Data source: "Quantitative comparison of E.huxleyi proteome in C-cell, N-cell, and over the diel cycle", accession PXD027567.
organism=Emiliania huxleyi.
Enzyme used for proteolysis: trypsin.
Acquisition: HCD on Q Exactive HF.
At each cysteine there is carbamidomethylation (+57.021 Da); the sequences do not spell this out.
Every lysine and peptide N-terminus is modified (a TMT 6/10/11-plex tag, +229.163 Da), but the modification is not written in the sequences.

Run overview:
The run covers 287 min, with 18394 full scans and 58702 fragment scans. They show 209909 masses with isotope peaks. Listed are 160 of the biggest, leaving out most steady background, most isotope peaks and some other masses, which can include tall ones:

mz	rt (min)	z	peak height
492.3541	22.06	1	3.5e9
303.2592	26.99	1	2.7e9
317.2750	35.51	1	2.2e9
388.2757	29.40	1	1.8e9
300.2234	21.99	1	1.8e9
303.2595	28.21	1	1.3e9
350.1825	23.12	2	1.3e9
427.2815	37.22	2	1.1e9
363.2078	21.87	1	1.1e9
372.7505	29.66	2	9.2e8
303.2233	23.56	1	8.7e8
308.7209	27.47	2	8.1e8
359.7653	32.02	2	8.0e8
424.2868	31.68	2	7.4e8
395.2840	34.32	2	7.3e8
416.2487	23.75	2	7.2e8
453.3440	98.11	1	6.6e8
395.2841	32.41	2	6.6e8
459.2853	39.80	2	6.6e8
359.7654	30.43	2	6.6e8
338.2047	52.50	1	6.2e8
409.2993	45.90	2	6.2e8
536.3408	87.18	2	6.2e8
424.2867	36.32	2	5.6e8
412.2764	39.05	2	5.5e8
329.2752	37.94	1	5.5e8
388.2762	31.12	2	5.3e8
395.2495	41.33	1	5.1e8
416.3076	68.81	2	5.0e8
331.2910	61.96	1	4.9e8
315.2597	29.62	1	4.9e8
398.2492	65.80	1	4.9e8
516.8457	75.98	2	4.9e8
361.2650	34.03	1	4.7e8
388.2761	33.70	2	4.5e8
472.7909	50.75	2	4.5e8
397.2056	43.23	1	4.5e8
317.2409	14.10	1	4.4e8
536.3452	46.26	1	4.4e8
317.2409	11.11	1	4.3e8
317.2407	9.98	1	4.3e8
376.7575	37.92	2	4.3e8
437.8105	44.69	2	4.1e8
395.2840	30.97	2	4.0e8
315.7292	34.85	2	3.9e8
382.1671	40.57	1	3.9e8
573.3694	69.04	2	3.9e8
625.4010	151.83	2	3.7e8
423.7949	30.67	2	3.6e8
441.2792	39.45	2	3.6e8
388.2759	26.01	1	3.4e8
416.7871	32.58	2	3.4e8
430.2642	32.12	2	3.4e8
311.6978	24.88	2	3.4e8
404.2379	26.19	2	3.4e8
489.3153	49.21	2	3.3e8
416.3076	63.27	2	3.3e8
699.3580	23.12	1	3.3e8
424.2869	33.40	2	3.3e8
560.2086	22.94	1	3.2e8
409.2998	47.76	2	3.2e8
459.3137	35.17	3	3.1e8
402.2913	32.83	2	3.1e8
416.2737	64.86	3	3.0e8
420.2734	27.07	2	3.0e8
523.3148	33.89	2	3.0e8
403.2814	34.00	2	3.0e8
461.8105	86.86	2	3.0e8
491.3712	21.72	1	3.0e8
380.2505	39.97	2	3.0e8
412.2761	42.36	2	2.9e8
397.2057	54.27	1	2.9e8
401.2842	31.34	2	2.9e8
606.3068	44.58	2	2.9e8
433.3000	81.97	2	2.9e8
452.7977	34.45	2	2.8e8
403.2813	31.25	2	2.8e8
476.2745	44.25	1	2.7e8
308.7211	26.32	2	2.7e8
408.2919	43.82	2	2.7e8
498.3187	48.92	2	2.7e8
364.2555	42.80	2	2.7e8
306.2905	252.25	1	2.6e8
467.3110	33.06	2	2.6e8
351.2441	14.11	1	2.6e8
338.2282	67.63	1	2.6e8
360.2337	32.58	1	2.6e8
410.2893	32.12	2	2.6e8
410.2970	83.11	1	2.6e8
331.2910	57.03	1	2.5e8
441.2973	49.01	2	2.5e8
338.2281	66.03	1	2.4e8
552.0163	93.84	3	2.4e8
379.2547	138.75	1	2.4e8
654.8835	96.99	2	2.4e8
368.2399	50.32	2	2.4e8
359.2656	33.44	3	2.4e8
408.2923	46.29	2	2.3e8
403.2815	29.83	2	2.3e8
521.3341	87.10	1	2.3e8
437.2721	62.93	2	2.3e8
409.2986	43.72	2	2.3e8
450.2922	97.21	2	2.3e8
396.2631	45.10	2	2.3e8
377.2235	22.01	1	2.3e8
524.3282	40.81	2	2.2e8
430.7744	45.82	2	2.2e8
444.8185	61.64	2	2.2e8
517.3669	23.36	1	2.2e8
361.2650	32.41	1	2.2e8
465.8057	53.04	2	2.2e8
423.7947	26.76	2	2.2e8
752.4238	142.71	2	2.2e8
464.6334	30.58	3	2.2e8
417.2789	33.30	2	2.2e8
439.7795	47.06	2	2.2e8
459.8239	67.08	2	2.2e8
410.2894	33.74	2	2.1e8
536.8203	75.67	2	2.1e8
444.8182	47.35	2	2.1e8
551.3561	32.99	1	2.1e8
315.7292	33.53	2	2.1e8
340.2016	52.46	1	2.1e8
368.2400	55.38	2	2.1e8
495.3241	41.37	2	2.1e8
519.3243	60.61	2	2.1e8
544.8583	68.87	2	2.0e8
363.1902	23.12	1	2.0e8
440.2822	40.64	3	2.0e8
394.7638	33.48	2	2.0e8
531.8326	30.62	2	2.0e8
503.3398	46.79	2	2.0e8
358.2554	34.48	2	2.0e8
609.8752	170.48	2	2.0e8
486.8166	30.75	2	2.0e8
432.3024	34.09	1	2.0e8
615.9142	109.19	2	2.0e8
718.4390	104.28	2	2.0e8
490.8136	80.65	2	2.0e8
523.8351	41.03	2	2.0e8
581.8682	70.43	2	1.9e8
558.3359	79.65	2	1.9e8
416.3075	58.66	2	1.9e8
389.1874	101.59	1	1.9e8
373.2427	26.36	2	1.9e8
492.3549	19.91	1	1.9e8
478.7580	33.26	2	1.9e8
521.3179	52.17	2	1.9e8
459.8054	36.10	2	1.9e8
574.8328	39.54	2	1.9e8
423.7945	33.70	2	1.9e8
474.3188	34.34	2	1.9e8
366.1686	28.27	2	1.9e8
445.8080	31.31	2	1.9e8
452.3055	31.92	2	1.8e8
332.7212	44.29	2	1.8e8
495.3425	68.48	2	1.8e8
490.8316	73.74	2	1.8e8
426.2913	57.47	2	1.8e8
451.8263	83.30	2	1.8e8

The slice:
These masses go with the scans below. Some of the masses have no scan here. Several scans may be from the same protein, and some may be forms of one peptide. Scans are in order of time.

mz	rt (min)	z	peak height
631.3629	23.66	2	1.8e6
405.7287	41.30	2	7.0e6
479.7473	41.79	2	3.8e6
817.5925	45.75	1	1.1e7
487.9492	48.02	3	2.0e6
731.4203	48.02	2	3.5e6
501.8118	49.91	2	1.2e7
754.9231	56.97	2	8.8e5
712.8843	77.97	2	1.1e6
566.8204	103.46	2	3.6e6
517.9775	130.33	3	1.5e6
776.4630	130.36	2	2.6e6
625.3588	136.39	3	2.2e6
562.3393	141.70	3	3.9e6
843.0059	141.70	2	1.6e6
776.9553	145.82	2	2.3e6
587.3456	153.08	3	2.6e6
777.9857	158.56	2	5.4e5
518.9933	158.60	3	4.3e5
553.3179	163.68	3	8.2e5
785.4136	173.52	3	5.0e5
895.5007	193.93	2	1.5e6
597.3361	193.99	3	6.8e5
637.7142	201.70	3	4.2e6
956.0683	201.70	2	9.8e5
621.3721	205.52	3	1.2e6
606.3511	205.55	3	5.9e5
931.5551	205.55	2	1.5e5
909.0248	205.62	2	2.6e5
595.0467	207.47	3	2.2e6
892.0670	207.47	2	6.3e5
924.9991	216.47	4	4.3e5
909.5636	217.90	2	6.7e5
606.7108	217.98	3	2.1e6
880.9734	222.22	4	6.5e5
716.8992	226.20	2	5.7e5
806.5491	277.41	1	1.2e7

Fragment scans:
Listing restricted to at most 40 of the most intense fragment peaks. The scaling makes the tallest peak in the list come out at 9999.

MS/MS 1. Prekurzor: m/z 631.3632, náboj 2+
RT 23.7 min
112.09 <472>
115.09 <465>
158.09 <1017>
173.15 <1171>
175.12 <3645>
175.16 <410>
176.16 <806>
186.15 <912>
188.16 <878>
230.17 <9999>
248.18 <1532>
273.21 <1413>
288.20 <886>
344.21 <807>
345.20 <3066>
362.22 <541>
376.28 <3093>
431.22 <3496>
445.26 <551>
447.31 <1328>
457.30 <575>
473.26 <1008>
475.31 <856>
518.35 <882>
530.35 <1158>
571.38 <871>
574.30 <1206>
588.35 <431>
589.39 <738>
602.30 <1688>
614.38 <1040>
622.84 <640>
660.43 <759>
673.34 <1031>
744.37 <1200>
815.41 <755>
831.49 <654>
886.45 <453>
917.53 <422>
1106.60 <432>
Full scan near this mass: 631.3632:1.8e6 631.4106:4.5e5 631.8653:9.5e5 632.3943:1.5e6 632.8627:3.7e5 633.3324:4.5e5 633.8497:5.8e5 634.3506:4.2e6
What it could be:
1) DQEAAAAK, 99%
Identified fragments: 230.17 (whole tag) | 345.20 (b1) | 376.28 (y1) | 445.26 (a2) | 447.31 (y2) | 473.26 (b2) | 518.35 (y3) | 571.38 (y4-H2O) | 574.30 (a3) | 589.39 (y4) | 602.30 (b3) | 622.84 (p-NH3++) | 660.43 (y5) | 673.34 (b4) | 744.37 (b5) | 815.41 (b6) | 886.45 (b7) | 917.53 (y7)

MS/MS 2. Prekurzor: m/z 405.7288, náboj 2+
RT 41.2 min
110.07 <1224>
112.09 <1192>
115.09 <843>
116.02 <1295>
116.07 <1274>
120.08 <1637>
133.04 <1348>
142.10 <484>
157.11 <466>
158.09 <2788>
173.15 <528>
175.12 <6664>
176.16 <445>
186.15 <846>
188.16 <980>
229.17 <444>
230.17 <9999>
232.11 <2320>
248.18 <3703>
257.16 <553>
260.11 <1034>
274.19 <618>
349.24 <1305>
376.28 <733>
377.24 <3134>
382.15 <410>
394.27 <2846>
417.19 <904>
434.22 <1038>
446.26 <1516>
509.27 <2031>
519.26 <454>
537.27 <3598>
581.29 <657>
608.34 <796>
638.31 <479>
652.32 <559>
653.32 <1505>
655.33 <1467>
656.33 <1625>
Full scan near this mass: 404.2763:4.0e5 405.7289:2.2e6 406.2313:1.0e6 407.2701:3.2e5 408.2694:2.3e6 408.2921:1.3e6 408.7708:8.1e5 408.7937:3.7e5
What it could be: not identified

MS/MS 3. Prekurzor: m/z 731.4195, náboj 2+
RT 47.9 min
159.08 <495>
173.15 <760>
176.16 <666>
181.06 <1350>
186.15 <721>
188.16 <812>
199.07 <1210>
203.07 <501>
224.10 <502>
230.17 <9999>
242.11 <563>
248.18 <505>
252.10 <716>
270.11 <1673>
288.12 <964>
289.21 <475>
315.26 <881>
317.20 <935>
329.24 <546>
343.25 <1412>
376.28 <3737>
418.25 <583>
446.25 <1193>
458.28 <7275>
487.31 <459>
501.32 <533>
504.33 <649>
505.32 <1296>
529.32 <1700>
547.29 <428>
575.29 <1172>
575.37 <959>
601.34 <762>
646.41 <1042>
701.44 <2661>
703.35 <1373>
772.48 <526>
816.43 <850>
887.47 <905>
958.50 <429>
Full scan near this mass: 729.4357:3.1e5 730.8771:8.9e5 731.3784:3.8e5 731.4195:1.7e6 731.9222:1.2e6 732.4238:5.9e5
What it could be:
1) SEEQLAAQK, 99%
Identified fragments: 230.17 (whole tag) | 289.21 (a1) | 317.20 (b1) | 376.28 (y1) | 418.25 (a2) | 446.25 (b2) | 487.31 (y2-NH3) | 504.33 (y2) | 547.29 (a3) | 575.29 (b3) | 575.37 (y3) | 646.41 (y4) | 703.35 (b4) | 816.43 (b5) | 887.47 (b6) | 958.50 (b7)

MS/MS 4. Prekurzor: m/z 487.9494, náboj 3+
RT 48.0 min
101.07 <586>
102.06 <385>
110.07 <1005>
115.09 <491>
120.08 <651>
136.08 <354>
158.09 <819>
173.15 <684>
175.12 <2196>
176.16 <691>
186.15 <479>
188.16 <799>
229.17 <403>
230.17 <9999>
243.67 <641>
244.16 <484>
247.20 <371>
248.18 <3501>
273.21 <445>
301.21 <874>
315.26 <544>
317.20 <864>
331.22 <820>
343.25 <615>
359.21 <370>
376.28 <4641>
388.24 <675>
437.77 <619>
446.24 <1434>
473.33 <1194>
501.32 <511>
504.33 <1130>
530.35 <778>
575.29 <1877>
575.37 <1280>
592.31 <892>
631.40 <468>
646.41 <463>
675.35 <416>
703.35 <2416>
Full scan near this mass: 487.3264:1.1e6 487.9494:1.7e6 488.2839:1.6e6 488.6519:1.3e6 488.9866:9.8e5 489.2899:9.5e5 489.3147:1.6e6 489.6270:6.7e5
Same neutral mass as scan 3, in a different charge state and at about the same time. Recurring here: scan 3's b1, b2, b3, b4, y1, y2, y3 and y4.
What it could be:
1) SEEQLAAQK, 99%
Identified fragments: 101.07 (imm Q) | 102.06 (imm E) | 230.17 (whole tag) | 244.16 (y2-NH3++) | 317.20 (b1) | 376.28 (y1) | 446.24 (b2) | 504.33 (y2) | 575.29 (b3) | 575.37 (y3) | 646.41 (y4) | 675.35 (a4) | 703.35 (b4)

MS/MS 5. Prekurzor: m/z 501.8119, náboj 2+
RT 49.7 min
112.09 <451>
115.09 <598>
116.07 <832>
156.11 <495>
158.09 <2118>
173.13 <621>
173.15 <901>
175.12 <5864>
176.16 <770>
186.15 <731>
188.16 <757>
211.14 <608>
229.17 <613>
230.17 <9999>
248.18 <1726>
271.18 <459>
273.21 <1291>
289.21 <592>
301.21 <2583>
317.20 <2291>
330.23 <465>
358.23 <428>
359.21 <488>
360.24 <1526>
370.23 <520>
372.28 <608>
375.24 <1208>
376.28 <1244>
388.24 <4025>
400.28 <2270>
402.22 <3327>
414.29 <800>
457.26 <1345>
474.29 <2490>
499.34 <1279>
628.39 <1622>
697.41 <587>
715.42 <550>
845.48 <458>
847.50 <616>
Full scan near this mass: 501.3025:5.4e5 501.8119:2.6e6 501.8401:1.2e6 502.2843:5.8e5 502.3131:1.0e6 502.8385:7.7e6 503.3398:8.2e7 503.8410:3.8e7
What it could be:
1) AVVESIR, 85%
2) anything else, 15%
Identified fragments: 112.09 (imm R-NH3) | 158.09 (y1-NH3) | 175.12 (y1) | 230.17 (whole tag) | 271.18 (y2-NH3) | 273.21 (a1) | 301.21 (b1) | 372.28 (a2) | 375.24 (y3) | 400.28 (b2) | 499.34 (b3) | 628.39 (b4) | 697.41 (b5-H2O) | 715.42 (b5)

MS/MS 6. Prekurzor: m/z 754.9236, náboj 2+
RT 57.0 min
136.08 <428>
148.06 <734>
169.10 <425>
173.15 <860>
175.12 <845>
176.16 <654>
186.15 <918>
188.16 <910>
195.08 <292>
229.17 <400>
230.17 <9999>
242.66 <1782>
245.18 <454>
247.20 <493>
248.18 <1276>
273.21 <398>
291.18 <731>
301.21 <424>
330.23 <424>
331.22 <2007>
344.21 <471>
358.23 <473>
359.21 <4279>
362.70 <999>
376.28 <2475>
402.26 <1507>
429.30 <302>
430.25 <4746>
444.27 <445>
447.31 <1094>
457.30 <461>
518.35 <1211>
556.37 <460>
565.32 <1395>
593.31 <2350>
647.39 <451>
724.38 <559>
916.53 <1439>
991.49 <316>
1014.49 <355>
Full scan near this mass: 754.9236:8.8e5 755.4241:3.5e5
What it could be:
1) EAYPTAEAAK, 99%
Identified fragments: 136.08 (imm Y) | 230.17 (whole tag) | 331.22 (a1) | 359.21 (b1) | 376.28 (y1) | 402.26 (a2) | 429.30 (y2-H2O) | 430.25 (b2) | 447.31 (y2) | 518.35 (y3) | 565.32 (a3) | 593.31 (b3) | 647.39 (y4) | 916.53 (y7) | 991.49 (b7)

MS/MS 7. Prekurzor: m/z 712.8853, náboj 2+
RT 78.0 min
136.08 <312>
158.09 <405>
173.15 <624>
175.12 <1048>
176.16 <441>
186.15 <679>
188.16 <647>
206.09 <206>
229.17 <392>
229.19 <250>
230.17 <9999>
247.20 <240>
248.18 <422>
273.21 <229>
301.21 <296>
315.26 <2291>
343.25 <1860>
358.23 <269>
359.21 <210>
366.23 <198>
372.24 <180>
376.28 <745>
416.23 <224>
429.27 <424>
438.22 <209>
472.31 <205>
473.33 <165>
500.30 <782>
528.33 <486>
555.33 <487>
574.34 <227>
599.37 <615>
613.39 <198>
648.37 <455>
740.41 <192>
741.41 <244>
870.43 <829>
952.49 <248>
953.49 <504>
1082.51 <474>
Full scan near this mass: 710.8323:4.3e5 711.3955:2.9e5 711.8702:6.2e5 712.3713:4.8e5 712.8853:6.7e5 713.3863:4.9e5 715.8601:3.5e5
What it could be:
1) LPDGSSTTVYR, 90%
Identified fragments: 136.08 (imm Y) | 158.09 (y1-NH3) | 175.12 (y1) | 230.17 (whole tag) | 315.26 (a1) | 343.25 (b1) | 555.33 (b3) | 870.43 (y8) | 1082.51 (y10)

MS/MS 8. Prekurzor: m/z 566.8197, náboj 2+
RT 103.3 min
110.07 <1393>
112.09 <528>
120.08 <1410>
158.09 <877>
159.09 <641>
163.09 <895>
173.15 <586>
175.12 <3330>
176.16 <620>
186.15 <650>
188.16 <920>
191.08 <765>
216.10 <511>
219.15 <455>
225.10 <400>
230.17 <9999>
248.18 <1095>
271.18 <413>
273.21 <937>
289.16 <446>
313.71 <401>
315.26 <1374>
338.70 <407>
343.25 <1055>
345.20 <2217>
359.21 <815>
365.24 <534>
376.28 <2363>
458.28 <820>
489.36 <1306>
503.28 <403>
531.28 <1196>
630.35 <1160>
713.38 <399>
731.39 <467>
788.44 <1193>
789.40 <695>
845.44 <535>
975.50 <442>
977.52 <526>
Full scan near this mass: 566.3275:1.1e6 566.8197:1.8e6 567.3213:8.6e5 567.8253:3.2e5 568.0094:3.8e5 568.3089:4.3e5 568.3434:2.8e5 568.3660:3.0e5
What it could be:
1) DWVTNIR, 99%
Identified fragments: 112.09 (imm R-NH3) | 158.09 (y1-NH3) | 159.09 (imm W) | 175.12 (y1) | 230.17 (whole tag) | 271.18 (y2-NH3) | 345.20 (b1) | 503.28 (a2) | 531.28 (b2) | 630.35 (b3) | 713.38 (b4-H2O) | 731.39 (b4) | 788.44 (y6) | 845.44 (b5)

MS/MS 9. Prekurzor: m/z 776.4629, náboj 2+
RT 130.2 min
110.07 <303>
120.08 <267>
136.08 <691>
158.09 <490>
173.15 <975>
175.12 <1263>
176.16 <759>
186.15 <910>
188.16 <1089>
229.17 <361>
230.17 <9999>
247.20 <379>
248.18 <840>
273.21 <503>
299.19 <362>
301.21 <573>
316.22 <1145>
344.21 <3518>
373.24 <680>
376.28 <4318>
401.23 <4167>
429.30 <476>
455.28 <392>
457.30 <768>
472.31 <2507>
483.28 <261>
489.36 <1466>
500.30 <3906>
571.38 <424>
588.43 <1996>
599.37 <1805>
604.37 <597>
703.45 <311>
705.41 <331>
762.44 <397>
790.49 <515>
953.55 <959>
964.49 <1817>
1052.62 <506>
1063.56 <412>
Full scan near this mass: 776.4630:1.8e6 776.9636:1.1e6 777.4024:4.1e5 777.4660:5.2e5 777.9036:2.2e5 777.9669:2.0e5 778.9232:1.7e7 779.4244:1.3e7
What it could be:
1) NGVVYSDVLK, 99%
Identified fragments: 136.08 (imm Y) | 230.17 (whole tag) | 316.22 (a1) | 344.21 (b1) | 373.24 (a2) | 376.28 (y1) | 401.23 (b2) | 472.31 (a3) | 483.28 (b3-NH3) | 489.36 (y2) | 500.30 (b3) | 571.38 (a4) | 588.43 (y3) | 599.37 (b4) | 703.45 (y4) | 762.44 (b5) | 790.49 (y5) | 953.55 (y6) | 964.49 (b7) | 1052.62 (y7) | 1063.56 (b8)

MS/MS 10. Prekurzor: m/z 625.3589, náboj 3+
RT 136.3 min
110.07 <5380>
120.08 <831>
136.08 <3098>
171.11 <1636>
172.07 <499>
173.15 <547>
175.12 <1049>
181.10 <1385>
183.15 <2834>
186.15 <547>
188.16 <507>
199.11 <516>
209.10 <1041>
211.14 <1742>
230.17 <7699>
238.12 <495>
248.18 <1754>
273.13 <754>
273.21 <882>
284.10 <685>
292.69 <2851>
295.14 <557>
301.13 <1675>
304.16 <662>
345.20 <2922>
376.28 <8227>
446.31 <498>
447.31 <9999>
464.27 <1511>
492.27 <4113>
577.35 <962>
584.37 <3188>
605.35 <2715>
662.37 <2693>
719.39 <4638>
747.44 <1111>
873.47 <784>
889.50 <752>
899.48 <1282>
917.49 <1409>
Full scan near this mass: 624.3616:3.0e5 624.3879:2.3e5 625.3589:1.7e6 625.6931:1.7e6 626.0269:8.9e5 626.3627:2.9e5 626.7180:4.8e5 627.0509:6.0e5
What it could be:
1) DFIGGPTPLYHAK, 99%
Identified fragments: 110.07 (imm H) | 120.08 (imm F) | 136.08 (imm Y) | 171.11 (int. IG) | 181.10 (int. PT-H2O) | 183.15 (int. PL-CO) | 199.11 (int. PT) | 209.10 (int. HA) | 211.14 (int. PL) | 230.17 (whole tag) | 273.13 (int. YH-CO) | 292.69 (y3++) | 301.13 (int. YH) | 345.20 (b1) | 376.28 (y1) | 447.31 (y2) | 464.27 (a2) | 492.27 (b2) | 577.35 (a3) | 584.37 (y3) | 605.35 (b3) | 662.37 (b4) | 719.39 (b5) | 747.44 (y4) | 889.50 (a7) | 899.48 (b7-H2O) | 917.49 (b7)

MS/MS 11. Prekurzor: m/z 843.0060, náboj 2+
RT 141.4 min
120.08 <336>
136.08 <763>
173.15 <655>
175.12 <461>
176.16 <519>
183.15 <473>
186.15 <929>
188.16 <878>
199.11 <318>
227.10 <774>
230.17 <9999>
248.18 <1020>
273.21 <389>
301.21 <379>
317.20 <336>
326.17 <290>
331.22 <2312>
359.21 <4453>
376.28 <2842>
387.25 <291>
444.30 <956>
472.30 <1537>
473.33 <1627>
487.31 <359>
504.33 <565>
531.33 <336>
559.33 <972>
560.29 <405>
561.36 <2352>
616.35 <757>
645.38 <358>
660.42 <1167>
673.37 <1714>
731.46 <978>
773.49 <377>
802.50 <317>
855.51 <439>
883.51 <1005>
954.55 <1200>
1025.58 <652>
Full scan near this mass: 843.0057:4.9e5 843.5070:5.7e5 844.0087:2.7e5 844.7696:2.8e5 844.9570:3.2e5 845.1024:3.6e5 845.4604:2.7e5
What it could be:
1) ELSGGPLAAVGQK, 99%
Identified fragments: 230.17 (whole tag) | 331.22 (a1) | 359.21 (b1) | 376.28 (y1) | 444.30 (a2) | 472.30 (b2) | 487.31 (y2-NH3) | 504.33 (y2) | 531.33 (a3) | 559.33 (b3) | 561.36 (y3) | 616.35 (b4) | 645.38 (a5) | 660.42 (y4) | 673.37 (b5) | 731.46 (y5) | 802.50 (y6) | 855.51 (a7) | 883.51 (b7) | 954.55 (b8) | 1025.58 (b9)

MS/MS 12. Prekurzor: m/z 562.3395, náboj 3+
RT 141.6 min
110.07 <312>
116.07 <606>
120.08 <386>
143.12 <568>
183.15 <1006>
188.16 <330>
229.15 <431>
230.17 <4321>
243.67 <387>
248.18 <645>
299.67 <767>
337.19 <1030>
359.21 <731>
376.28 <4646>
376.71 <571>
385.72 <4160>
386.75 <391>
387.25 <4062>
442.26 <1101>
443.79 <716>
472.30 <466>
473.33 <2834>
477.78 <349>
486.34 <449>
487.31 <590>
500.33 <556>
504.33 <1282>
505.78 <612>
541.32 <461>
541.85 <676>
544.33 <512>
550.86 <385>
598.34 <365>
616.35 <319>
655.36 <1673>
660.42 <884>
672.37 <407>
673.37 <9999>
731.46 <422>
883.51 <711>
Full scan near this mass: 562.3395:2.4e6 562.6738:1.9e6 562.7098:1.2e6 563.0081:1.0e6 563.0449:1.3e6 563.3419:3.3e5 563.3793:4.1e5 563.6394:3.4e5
Same neutral mass as scan 11, in a different charge state and at about the same time. The peaks in common include that scan's b2, b4, b5, b7, y1, y2, y4 and y5.
What it could be:
1) ELSGGPLAAVGQK, 99%
Identified fragments: 230.17 (whole tag) | 359.21 (b1) | 376.28 (y1) | 472.30 (b2) | 487.31 (y2-NH3) | 504.33 (y2) | 541.32 (b3-H2O) | 544.33 (y3-NH3) | 598.34 (b4-H2O) | 616.35 (b4) | 655.36 (b5-H2O) | 660.42 (y4) | 673.37 (b5) | 731.46 (y5) | 883.51 (b7)

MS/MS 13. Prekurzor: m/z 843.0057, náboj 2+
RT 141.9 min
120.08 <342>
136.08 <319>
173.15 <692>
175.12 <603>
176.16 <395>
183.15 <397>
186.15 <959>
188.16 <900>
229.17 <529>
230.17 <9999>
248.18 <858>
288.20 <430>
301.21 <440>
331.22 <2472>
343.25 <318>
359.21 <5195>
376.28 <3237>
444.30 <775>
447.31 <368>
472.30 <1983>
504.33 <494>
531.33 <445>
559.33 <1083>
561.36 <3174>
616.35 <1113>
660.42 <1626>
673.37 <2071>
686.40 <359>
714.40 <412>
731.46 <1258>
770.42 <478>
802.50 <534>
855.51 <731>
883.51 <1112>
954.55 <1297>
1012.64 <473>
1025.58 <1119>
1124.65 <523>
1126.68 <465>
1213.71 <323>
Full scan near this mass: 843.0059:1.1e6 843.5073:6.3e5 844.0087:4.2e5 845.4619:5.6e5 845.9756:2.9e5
Same neutral mass as scan 12, in a different charge state and at about the same time. Shared peaks include that scan's b2, b4, b5, b7, y1, y2, y4 and y5.
What it could be:
1) ELSGGPLAAVGQK, 99%
Identified fragments: 230.17 (whole tag) | 331.22 (a1) | 359.21 (b1) | 376.28 (y1) | 444.30 (a2) | 472.30 (b2) | 504.33 (y2) | 531.33 (a3) | 559.33 (b3) | 561.36 (y3) | 616.35 (b4) | 660.42 (y4) | 673.37 (b5) | 731.46 (y5) | 770.42 (b6) | 802.50 (y6) | 855.51 (a7) | 883.51 (b7) | 954.55 (b8) | 1012.64 (y8) | 1025.58 (b9) | 1124.65 (b10) | 1126.68 (y10) | 1213.71 (y11)

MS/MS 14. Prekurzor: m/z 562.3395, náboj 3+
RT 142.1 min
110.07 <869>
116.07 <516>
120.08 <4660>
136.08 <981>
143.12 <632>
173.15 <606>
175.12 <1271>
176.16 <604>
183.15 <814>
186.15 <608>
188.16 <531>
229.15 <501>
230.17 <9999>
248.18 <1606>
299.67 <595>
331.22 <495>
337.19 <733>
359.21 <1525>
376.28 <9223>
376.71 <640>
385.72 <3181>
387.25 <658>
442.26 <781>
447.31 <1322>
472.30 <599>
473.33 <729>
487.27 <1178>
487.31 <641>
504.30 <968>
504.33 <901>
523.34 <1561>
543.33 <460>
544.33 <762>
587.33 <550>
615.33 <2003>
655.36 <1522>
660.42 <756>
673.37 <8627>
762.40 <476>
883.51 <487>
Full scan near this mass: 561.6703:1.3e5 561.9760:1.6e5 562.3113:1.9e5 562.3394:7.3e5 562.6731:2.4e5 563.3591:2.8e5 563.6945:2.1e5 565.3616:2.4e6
Same precursor as scan 12. Shared peaks include that scan's b1, b2, b5, b7, y1, y2 and y4.
What it could be:
1) ELSGGPLAAVGQK, 99%
Identified fragments: 230.17 (whole tag) | 331.22 (a1) | 359.21 (b1) | 376.28 (y1) | 472.30 (b2) | 487.31 (y2-NH3) | 504.33 (y2) | 544.33 (y3-NH3) | 655.36 (b5-H2O) | 660.42 (y4) | 673.37 (b5) | 883.51 (b7)

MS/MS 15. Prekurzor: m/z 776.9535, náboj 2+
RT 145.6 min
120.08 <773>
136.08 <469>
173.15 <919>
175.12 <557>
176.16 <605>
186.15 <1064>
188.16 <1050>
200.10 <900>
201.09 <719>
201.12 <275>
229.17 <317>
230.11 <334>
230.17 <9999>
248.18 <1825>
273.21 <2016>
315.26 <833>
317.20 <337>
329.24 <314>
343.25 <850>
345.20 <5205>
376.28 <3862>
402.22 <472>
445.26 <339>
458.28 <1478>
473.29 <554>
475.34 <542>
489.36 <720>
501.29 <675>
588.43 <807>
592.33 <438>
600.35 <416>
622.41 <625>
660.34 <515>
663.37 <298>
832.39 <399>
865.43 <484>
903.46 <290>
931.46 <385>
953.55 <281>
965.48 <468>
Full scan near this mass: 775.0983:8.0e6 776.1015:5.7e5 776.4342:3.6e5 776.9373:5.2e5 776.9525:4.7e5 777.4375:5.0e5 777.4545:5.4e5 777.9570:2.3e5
Against scan 9, this peptide measures about 0.98 Da heavier. Recurring here: that scan's y1, y2, y3 and y6. Shifted by that mass: scan 9's b1 to 345.20, b2 to 402.22, b3 to 501.29, b4 to 600.35, b7 to 965.48.
What it could be:
1) N(+0.98)GVVYSDVLK, 99%
Identified fragments: 136.08 (imm Y) | 230.17 (whole tag) | 317.20 (a1) | 345.20 (b1) | 376.28 (y1) | 402.22 (b2) | 473.29 (a3) | 489.36 (y2) | 501.29 (b3) | 588.43 (y3) | 600.35 (b4) | 953.55 (y6) | 965.48 (b7)

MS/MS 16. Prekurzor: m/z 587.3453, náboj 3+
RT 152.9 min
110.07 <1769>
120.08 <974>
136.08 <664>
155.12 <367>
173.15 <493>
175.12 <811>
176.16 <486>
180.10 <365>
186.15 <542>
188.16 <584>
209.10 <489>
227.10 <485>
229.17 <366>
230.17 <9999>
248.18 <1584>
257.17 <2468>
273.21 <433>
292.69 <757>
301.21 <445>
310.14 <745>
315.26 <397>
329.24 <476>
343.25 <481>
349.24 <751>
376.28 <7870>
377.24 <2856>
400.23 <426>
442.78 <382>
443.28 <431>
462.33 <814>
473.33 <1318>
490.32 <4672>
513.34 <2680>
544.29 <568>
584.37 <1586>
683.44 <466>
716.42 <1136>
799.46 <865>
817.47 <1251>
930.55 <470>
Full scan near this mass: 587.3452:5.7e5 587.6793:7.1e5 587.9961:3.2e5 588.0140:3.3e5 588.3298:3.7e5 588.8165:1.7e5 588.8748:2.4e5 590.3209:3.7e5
What it could be:
1) FIPETLM(+15.99)VAHK, 99%
Identified fragments: 110.07 (imm H) | 120.08 (imm F) | 209.10 (int. AH) | 227.10 (int. PE) | 230.17 (whole tag) | 257.17 (y2++) | 292.69 (y3++) | 349.24 (a1) | 376.28 (y1) | 377.24 (b1) | 462.33 (a2) | 490.32 (b2) | 513.34 (y2) | 584.37 (y3) | 683.44 (y4) | 716.42 (b4) | 799.46 (b5-H2O) | 817.47 (b5) | 930.55 (b6)

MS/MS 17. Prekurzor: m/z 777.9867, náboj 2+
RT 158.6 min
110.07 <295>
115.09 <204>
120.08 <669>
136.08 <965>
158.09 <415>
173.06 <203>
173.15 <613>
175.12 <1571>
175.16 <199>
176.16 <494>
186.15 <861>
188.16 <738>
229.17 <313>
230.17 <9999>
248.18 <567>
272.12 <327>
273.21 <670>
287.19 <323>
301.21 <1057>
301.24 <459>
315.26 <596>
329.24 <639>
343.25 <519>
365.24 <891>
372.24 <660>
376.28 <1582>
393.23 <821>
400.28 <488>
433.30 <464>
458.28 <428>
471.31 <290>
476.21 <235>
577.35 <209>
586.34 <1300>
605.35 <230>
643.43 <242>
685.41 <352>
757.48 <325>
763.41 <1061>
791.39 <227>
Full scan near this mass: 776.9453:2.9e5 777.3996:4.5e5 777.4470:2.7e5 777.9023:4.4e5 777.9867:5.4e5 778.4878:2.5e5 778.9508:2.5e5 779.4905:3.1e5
What it could be:
1) AAVDVIGGPLGK, 99%
Identified fragments: 230.17 (whole tag) | 273.21 (a1) | 301.21 (b1) | 372.24 (b2) | 376.28 (y1) | 433.30 (y2) | 471.31 (b3) | 586.34 (b4) | 643.43 (y4) | 685.41 (b5) | 757.48 (y6)

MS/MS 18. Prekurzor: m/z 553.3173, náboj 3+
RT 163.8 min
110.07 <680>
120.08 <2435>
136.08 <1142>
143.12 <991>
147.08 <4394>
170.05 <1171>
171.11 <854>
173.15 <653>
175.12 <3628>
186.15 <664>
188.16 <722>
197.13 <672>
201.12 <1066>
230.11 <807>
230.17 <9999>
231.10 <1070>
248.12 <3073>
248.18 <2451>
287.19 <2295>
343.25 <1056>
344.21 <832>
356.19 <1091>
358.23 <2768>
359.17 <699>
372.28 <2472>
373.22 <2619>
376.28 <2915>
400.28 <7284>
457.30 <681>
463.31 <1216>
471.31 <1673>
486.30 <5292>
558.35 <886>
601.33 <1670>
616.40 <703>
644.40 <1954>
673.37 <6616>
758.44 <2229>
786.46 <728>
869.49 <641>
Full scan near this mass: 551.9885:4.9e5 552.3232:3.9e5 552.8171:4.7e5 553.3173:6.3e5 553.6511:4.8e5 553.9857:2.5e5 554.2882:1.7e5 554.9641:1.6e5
What it could be:
1) QLSDLTAVDIPTR, 99%
Identified fragments: 175.12 (y1) | 230.17 (whole tag) | 356.19 (y3-NH3) | 358.23 (b1) | 373.22 (y3) | 471.31 (b2) | 486.30 (y4) | 558.35 (b3) | 601.33 (y5) | 673.37 (b4) | 786.46 (b5) | 869.49 (b6-H2O)

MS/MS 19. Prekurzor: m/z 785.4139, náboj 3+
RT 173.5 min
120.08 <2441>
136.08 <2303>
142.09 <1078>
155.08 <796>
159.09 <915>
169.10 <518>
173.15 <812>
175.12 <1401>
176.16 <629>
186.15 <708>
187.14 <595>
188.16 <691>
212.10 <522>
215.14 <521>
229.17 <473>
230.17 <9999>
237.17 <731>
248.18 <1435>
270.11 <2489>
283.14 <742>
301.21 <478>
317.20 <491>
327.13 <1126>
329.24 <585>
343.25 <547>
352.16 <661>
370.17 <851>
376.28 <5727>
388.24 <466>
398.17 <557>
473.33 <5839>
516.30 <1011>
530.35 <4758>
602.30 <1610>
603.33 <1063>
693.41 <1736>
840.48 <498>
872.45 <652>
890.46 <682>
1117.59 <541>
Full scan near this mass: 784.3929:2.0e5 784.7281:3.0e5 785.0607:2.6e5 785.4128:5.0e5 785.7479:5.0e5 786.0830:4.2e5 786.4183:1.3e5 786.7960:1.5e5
What it could be:
1) TGQSWTLNPGDGAFYGPK, 99%
Identified fragments: 120.08 (imm F) | 136.08 (imm Y) | 155.08 (int. PG) | 159.09 (imm W) | 187.14 (int. TL-CO) | 212.10 (int. NP) | 215.14 (int. TL) | 230.17 (whole tag) | 237.17 (y2++) | 270.11 (int. PGD) | 327.13 (int. PGDG) | 376.28 (y1) | 388.24 (b2) | 398.17 (int. PGDGA) | 473.33 (y2) | 516.30 (b3) | 530.35 (y3) | 603.33 (b4) | 693.41 (y4) | 840.48 (y5) | 872.45 (b6-H2O) | 890.46 (b6) | 1117.59 (b8)

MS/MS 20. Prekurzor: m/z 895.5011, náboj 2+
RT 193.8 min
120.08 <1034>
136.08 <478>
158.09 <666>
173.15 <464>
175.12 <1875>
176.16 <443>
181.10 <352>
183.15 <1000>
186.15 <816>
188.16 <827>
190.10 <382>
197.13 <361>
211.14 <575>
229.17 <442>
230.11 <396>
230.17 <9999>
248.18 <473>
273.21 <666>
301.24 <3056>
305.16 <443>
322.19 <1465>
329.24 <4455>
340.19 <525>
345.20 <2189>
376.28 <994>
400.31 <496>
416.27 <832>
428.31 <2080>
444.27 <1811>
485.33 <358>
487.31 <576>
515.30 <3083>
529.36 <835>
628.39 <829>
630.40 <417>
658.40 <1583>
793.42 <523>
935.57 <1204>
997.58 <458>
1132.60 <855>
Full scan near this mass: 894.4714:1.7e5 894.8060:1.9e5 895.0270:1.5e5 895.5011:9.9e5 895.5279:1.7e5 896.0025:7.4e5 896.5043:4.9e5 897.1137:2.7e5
What it could be:
1) VVTEPLELTQEFR, 99%
Identified fragments: 120.08 (imm F) | 158.09 (y1-NH3) | 175.12 (y1) | 230.17 (whole tag) | 301.24 (a1) | 305.16 (y2-NH3) | 322.19 (y2) | 329.24 (b1) | 340.19 (int. EPL) | 400.31 (a2) | 428.31 (b2) | 529.36 (b3) | 630.40 (a4) | 658.40 (b4) | 793.42 (y6) | 997.58 (b7) | 1132.60 (y9)

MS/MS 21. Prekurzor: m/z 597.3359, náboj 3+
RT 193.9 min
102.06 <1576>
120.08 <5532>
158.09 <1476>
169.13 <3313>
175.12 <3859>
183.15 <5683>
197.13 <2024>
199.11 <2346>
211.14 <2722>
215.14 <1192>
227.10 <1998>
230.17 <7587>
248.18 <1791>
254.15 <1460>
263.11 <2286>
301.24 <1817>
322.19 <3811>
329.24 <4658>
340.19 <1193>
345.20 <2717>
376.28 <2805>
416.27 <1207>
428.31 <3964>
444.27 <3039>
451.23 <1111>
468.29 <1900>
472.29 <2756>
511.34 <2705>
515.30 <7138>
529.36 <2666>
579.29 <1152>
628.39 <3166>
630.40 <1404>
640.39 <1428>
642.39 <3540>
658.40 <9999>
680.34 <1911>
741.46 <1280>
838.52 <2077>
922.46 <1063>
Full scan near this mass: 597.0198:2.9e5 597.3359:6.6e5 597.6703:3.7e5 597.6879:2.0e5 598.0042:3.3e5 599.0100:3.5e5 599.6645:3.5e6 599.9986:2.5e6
The same neutral mass as scan 20, at another charge and at about the same time. The peaks in common include that scan's b1, b2, b3, b4, y1 and y2.
What it could be:
1) VVTEPLELTQEFR, 99%
Identified fragments: 102.06 (imm E) | 120.08 (imm F) | 158.09 (y1-NH3) | 175.12 (y1) | 183.15 (int. PL-CO) | 197.13 (int. LT-H2O) | 199.11 (int. EP-CO) | 211.14 (int. PL) | 215.14 (int. LT) | 227.10 (int. EP) | 230.17 (whole tag) | 301.24 (a1) | 322.19 (y2) | 329.24 (b1) | 340.19 (int. EPL) | 428.31 (b2) | 451.23 (y3) | 511.34 (b3-H2O) | 529.36 (b3) | 579.29 (y4) | 630.40 (a4) | 640.39 (b4-H2O) | 658.40 (b4) | 680.34 (y5) | 922.46 (y7)

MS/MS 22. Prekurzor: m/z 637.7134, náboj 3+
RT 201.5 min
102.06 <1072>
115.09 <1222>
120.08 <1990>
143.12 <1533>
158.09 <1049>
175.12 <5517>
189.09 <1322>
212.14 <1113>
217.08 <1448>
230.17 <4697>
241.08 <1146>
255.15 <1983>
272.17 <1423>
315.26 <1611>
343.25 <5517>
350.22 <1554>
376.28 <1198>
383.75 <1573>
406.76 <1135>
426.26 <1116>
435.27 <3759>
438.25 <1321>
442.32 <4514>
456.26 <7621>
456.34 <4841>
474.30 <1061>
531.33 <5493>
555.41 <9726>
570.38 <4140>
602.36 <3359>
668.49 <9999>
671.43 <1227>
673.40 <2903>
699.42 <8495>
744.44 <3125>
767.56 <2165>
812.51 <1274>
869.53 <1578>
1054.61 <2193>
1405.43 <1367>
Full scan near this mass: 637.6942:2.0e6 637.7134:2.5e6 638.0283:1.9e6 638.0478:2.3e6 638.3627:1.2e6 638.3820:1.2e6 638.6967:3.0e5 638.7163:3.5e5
What it could be:
1) IVQEIGAGGIAAAGSLVR, 99%
Identified fragments: 102.06 (imm E) | 158.09 (y1-NH3) | 175.12 (y1) | 230.17 (whole tag) | 315.26 (a1) | 343.25 (b1) | 442.32 (b2) | 474.30 (y4) | 531.33 (y5) | 570.38 (b3) | 602.36 (y6) | 671.43 (a4) | 673.40 (y7) | 699.42 (b4) | 744.44 (y8) | 812.51 (b5) | 869.53 (b6) | 1054.61 (b9)

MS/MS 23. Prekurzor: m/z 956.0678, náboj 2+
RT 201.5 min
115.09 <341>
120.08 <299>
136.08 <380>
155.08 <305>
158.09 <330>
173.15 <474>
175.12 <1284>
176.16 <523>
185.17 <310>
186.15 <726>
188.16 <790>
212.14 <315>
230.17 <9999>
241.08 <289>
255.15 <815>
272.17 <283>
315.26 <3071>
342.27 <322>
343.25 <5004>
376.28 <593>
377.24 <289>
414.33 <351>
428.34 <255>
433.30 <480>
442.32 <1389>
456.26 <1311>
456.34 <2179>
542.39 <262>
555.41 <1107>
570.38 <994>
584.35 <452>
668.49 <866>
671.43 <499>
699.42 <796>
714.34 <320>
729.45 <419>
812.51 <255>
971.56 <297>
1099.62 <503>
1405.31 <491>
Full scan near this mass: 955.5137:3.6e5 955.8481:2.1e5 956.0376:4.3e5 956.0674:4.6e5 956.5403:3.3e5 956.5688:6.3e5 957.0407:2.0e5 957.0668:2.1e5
Same neutral mass as scan 22, at another charge and at about the same time. Shared peaks include that scan's b1, b2, b3, b4, b5 and y1.
What it could be:
1) IVQEIGAGGIAAAGSLVR, 90%
Identified fragments: 158.09 (y1-NH3) | 175.12 (y1) | 230.17 (whole tag) | 315.26 (a1) | 343.25 (b1) | 414.33 (a2) | 442.32 (b2) | 542.39 (a3) | 570.38 (b3) | 584.35 (y6-H2O) | 671.43 (a4) | 699.42 (b4) | 812.51 (b5) | 971.56 (y11) | 1099.62 (y13)

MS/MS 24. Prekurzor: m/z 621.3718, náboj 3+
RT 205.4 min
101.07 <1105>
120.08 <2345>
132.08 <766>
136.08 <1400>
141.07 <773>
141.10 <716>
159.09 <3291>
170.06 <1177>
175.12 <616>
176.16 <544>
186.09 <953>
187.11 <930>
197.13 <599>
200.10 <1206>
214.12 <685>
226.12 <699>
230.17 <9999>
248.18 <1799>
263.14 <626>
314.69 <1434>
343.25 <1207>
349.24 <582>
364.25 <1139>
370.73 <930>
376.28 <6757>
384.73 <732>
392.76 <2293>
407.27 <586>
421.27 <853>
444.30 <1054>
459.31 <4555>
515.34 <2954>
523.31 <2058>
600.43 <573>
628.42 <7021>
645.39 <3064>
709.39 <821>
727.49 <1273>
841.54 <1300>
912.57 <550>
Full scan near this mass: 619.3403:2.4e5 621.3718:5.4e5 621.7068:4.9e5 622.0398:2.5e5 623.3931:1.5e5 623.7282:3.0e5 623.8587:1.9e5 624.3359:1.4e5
What it could be:
1) LTALVGGAQIWM(+15.99)K, 99%
Identified fragments: 101.07 (imm Q) | 159.09 (imm W) | 186.09 (int. GGA) | 214.12 (int. VGG) | 230.17 (whole tag) | 343.25 (b1) | 376.28 (y1) | 444.30 (b2) | 459.31 (y2-CH4SO) | 515.34 (b3) | 523.31 (y2) | 600.43 (a4) | 628.42 (b4) | 645.39 (y3-CH4SO) | 709.39 (y3) | 727.49 (b5) | 841.54 (b7) | 912.57 (b8)

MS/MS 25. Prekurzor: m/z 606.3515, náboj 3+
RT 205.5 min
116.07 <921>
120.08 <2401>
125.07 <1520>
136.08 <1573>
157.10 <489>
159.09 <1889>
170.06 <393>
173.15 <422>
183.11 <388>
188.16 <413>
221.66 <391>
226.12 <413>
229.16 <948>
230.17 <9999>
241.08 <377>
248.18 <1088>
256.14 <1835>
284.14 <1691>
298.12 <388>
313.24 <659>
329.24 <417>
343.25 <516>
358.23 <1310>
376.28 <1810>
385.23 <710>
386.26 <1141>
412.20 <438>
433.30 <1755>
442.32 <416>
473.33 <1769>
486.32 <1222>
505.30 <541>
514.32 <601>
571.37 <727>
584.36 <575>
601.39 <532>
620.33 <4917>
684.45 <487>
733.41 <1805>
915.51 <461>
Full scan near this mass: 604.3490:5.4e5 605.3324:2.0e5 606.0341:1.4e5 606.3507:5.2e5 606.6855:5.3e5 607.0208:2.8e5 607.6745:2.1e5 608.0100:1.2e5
What it could be:
1) QFDLLSPWQKP, 95%
Identified fragments: 116.07 (y1) | 120.08 (imm F) | 159.09 (imm W) | 230.17 (whole tag) | 358.23 (b1) | 412.20 (int. PWQ) | 473.33 (y2) | 505.30 (b2) | 584.36 (y3-NH3) | 601.39 (y3) | 620.33 (b3) | 733.41 (b4) | 915.51 (b6-H2O)

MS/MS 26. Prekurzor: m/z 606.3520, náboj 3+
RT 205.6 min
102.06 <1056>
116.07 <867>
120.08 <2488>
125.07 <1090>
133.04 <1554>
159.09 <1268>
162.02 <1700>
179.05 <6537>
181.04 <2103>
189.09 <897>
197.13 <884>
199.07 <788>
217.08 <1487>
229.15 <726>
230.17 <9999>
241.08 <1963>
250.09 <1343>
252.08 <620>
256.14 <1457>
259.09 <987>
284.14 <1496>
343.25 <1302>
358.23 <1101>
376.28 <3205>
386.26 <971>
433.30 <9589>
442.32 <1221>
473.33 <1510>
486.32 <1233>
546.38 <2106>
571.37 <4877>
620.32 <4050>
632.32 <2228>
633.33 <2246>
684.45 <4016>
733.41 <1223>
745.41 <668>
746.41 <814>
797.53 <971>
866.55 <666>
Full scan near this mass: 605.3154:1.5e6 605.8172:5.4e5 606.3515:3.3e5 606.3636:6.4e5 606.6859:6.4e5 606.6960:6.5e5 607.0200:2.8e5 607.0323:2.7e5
The same precursor as scan 25 and at about the same time. Shared peaks include that scan's b1, b3, b4, y1 and y2.
What it could be:
1) QFDLLSPWQKP, 55%
2) anything else, 45%
Identified fragments: 116.07 (y1) | 120.08 (imm F) | 159.09 (imm W) | 230.17 (whole tag) | 358.23 (b1) | 473.33 (y2) | 620.32 (b3) | 733.41 (b4)

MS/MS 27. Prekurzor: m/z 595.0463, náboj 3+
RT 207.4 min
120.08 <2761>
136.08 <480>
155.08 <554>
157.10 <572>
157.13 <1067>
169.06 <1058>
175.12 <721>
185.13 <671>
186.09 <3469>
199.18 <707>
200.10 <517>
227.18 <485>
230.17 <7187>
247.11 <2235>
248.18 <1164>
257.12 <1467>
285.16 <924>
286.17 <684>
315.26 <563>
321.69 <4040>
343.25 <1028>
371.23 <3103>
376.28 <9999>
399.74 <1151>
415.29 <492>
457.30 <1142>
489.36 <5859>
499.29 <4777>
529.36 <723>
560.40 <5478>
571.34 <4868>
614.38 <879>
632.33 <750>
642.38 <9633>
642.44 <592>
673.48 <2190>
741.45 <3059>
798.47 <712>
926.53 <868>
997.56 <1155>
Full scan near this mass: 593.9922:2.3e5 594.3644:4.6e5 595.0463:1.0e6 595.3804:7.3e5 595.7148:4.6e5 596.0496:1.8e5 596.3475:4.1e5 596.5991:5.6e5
What it could be:
1) INNAVGQALLAIK, 99%
Identified fragments: 157.10 (int. VG) | 157.13 (int. AL-CO) | 185.13 (int. AL) | 186.09 (int. NA) | 199.18 (int. LL-CO) | 200.10 (int. QA) | 227.18 (int. LL) | 230.17 (whole tag) | 257.12 (int. GQA) | 285.16 (int. NAV) | 315.26 (a1) | 343.25 (b1) | 376.28 (y1) | 457.30 (b2) | 489.36 (y2) | 560.40 (y3) | 571.34 (b3) | 614.38 (a4) | 642.38 (b4) | 673.48 (y4) | 741.45 (b5) | 798.47 (b6) | 926.53 (b7) | 997.56 (b8)

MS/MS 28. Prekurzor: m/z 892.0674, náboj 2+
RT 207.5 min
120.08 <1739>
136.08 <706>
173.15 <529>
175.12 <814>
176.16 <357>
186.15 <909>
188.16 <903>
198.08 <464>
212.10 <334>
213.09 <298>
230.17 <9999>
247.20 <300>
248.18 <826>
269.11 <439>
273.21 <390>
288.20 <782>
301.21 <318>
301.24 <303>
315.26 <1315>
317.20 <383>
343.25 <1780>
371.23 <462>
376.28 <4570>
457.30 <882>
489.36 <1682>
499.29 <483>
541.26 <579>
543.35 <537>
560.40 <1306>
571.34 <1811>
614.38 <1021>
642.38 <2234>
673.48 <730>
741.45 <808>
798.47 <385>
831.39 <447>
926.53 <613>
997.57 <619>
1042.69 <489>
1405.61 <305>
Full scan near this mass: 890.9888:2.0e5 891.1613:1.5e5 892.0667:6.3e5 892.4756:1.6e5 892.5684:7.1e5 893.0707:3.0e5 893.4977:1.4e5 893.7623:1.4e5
Same neutral mass as scan 27, in a different charge state and at about the same time. Shared peaks include scan 27's b5, b6, b7, b8, y1, y2, y3 and y4.
What it could be:
1) INNAVGQALLAIK, 99%
Identified fragments: 230.17 (whole tag) | 315.26 (a1) | 343.25 (b1) | 376.28 (y1) | 457.30 (b2) | 489.36 (y2) | 543.35 (a3) | 560.40 (y3) | 571.34 (b3) | 614.38 (a4) | 642.38 (b4) | 673.48 (y4) | 741.45 (b5) | 798.47 (b6) | 926.53 (b7) | 997.57 (b8) | 1042.69 (y8)

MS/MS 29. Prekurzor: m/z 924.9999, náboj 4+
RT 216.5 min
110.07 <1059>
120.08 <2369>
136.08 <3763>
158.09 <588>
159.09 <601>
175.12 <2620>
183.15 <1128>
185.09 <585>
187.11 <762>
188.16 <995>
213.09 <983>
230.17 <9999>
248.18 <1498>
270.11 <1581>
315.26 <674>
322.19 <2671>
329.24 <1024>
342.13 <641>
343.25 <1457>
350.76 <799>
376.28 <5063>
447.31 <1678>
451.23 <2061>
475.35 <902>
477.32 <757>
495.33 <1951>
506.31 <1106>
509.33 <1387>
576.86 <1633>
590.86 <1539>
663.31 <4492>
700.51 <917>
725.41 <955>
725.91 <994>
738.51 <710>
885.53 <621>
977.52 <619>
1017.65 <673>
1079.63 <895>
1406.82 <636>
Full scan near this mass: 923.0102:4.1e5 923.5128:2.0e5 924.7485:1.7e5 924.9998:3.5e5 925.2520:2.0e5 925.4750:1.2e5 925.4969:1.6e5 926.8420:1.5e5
What it could be: unassigned

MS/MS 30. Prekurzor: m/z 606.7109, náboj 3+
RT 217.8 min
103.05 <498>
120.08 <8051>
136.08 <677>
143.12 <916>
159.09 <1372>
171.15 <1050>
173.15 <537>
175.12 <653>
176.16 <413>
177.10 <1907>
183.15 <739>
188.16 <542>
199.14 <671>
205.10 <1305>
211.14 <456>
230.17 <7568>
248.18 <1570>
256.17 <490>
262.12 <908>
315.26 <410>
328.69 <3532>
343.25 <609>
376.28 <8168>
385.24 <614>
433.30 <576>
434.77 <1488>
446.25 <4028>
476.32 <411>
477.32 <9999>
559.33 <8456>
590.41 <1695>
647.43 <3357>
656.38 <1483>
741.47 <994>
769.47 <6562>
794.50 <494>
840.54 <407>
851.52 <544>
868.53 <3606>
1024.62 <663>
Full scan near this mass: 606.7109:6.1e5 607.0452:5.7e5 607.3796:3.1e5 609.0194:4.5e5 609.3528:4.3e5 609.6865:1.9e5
What it could be:
1) TDLPIVVGFGITK, 99%
Identified fragments: 120.08 (imm F) | 171.15 (int. VV-CO) | 177.10 (int. GF-CO) | 183.15 (int. LP-CO) | 199.14 (int. VV) | 205.10 (int. GF) | 211.14 (int. LP) | 230.17 (whole tag) | 256.17 (int. VVG) | 262.12 (int. GFG) | 376.28 (y1) | 446.25 (b2) | 477.32 (y2) | 559.33 (b3) | 590.41 (y3) | 647.43 (y4) | 656.38 (b4) | 741.47 (a5) | 769.47 (b5) | 794.50 (y5) | 840.54 (a6) | 851.52 (y6) | 868.53 (b6) | 1024.62 (b8)

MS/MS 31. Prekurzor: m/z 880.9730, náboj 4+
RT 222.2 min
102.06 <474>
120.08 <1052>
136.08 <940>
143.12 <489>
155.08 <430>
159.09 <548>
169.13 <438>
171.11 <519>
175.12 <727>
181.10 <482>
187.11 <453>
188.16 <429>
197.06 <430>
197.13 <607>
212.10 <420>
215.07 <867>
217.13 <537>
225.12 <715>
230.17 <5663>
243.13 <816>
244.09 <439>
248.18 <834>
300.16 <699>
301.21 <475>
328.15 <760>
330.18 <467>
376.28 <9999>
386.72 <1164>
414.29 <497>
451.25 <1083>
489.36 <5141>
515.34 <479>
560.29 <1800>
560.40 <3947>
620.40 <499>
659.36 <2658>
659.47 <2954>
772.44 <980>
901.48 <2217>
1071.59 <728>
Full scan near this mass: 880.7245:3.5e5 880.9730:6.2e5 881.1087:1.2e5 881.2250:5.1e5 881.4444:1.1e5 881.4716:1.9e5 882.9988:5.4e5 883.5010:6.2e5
What it could be:
1) SGADVIELGVPFSDPM(+15.99)ADGSTIEAASVVAIK, 90%
Identified fragments: 102.06 (imm E) | 120.08 (imm F) | 143.12 (int. LG-CO) | 169.13 (int. VP-CO) | 171.11 (int. LG) | 187.11 (int. SV) | 197.13 (int. VP) | 225.12 (int. IE-H2O) | 230.17 (whole tag) | 243.13 (int. IE) | 244.09 (int. GAD) | 300.16 (int. ELG) | 376.28 (y1) | 489.36 (y2) | 560.29 (b4) | 560.40 (y3) | 659.36 (b5) | 659.47 (y4) | 772.44 (b6) | 901.48 (b7) | 1071.59 (b9)

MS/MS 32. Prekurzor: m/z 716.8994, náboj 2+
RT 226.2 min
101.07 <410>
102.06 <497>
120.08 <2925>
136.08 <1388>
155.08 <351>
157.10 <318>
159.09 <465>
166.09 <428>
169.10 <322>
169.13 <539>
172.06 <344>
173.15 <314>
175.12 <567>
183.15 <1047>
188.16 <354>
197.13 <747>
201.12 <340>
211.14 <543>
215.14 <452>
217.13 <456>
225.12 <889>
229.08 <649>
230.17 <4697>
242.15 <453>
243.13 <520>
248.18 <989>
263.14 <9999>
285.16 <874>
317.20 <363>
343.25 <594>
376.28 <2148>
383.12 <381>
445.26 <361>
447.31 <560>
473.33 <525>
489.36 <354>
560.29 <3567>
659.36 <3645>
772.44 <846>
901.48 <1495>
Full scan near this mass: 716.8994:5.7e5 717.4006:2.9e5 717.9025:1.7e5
Compared with scan 31, the neutral mass is about 2088.08 Da lighter. Recurring here: scan 31's b4, b5, b6 and b7.
What it could be:
1) SGADVIELGVPF, 99%
Identified fragments: 102.06 (imm E) | 120.08 (imm F) | 157.10 (int. GV) | 166.09 (y1) | 169.13 (int. VP-CO) | 197.13 (int. VP) | 215.14 (int. IE-CO) | 225.12 (int. IE-H2O) | 230.17 (whole tag) | 243.13 (int. IE) | 263.14 (y2) | 317.20 (b1) | 445.26 (b3) | 560.29 (b4) | 659.36 (b5) | 772.44 (b6) | 901.48 (b7)

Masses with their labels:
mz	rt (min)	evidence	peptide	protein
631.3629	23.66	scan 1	DQEAAAAK	Tryptophan synthase (R1C2B5)
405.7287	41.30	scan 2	unassigned	-
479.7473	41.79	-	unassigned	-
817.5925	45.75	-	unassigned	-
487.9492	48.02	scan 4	SEEQLAAQK	Tryptophan synthase (R1C2B5)
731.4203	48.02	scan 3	SEEQLAAQK	Tryptophan synthase (R1C2B5)
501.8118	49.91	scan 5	AVVESIR	Tryptophan synthase (R1C2B5)
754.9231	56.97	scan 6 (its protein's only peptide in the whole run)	EAYPTAEAAK	TLC domain-containing protein (A0A7S3RI03) (rests on one peptide)
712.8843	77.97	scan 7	LPDGSSTTVYR	threonine--tRNA ligase (R1DX20)
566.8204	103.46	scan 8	DWVTNIR	Tryptophan synthase (R1C2B5)
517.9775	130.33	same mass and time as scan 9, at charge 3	NGVVYSDVLK	Tryptophan synthase (R1C2B5)
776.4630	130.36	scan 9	NGVVYSDVLK	Tryptophan synthase (R1C2B5)
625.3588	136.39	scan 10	DFIGGPTPLYHAK	Tryptophan synthase (R1C2B5)
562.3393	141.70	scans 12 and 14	ELSGGPLAAVGQK	Tryptophan synthase (R1C2B5)
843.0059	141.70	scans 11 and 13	ELSGGPLAAVGQK	Tryptophan synthase (R1C2B5)
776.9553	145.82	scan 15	N(+0.98)GVVYSDVLK	Tryptophan synthase (R1C2B5)
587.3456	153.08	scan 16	FIPETLM(+15.99)VAHK	Tryptophan synthase (R1C2B5)
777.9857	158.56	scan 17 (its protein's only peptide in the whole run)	AAVDVIGGPLGK	ADP,ATP carrier protein (R1DQA6) (rests on one peptide)
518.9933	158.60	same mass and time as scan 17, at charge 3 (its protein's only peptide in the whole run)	AAVDVIGGPLGK	ADP,ATP carrier protein (R1DQA6) (rests on one peptide)
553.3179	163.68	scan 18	QLSDLTAVDIPTR	NADH:ubiquinone oxidoreductase 30kDa subunit domain-containing protein (A0A7S3U4G6)
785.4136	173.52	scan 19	TGQSWTLNPGDGAFYGPK	threonine--tRNA ligase (R1DX20)
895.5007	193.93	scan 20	VVTEPLELTQEFR	NADH:ubiquinone oxidoreductase 30kDa subunit domain-containing protein (A0A7S3U4G6)
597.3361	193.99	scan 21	VVTEPLELTQEFR	NADH:ubiquinone oxidoreductase 30kDa subunit domain-containing protein (A0A7S3U4G6)
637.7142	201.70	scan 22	IVQEIGAGGIAAAGSLVR	Tryptophan synthase (R1C2B5)
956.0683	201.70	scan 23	IVQEIGAGGIAAAGSLVR	Tryptophan synthase (R1C2B5)
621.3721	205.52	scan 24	LTALVGGAQIWM(+15.99)K	Tryptophan synthase (R1C2B5)
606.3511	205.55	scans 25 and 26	QFDLLSPWQKP	NADH:ubiquinone oxidoreductase 30kDa subunit domain-containing protein (A0A7S3U4G6)
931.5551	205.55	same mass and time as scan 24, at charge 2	LTALVGGAQIWM(+15.99)K	Tryptophan synthase (R1C2B5)
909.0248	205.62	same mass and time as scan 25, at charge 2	QFDLLSPWQKP	NADH:ubiquinone oxidoreductase 30kDa subunit domain-containing protein (A0A7S3U4G6)
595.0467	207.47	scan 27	INNAVGQALLAIK	Tryptophan synthase (R1C2B5)
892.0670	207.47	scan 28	INNAVGQALLAIK	Tryptophan synthase (R1C2B5)
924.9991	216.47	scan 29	unassigned	-
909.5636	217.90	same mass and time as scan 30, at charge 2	TDLPIVVGFGITK	Tryptophan synthase (R1C2B5)
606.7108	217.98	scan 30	TDLPIVVGFGITK	Tryptophan synthase (R1C2B5)
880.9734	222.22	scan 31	SGADVIELGVPFSDPM(+15.99)ADGSTIEAASVVAIK	Tryptophan synthase (R1C2B5)
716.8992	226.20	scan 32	SGADVIELGVPF	Tryptophan synthase (R1C2B5)
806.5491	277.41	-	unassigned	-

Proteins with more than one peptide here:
- Scans 1, 3, 4, 5, 8, 9, 10, 11, 12, 13, 14, 15, 16, 22, 23, 24, 27, 28, 30, 31 and 32: 14 peptides of Tryptophan synthase (EMIHUDRAFT_427526, R1C2B5). These scans cover residues 44-84, 193-200, 209-215, 226-238, 258-288, 297-305, 322-332, 357-369, 371-383, 395-407 and 483-489 of its 753 residues.
- Scans 7 and 19: 2 peptides of threonine--tRNA ligase (EMIHUDRAFT_200290, R1DX20). These scans cover residues 280-290 and 535-552 of its 752 residues.
- Scans 18, 20, 21 and 25: 3 peptides of NADH:ubiquinone oxidoreductase 30kDa subunit domain-containing protein (EHUX00137_LOCUS48522, A0A7S3U4G6). These scans cover residues 70-82 and 182-205 of its 205 residues. Scan 26 may belong here too.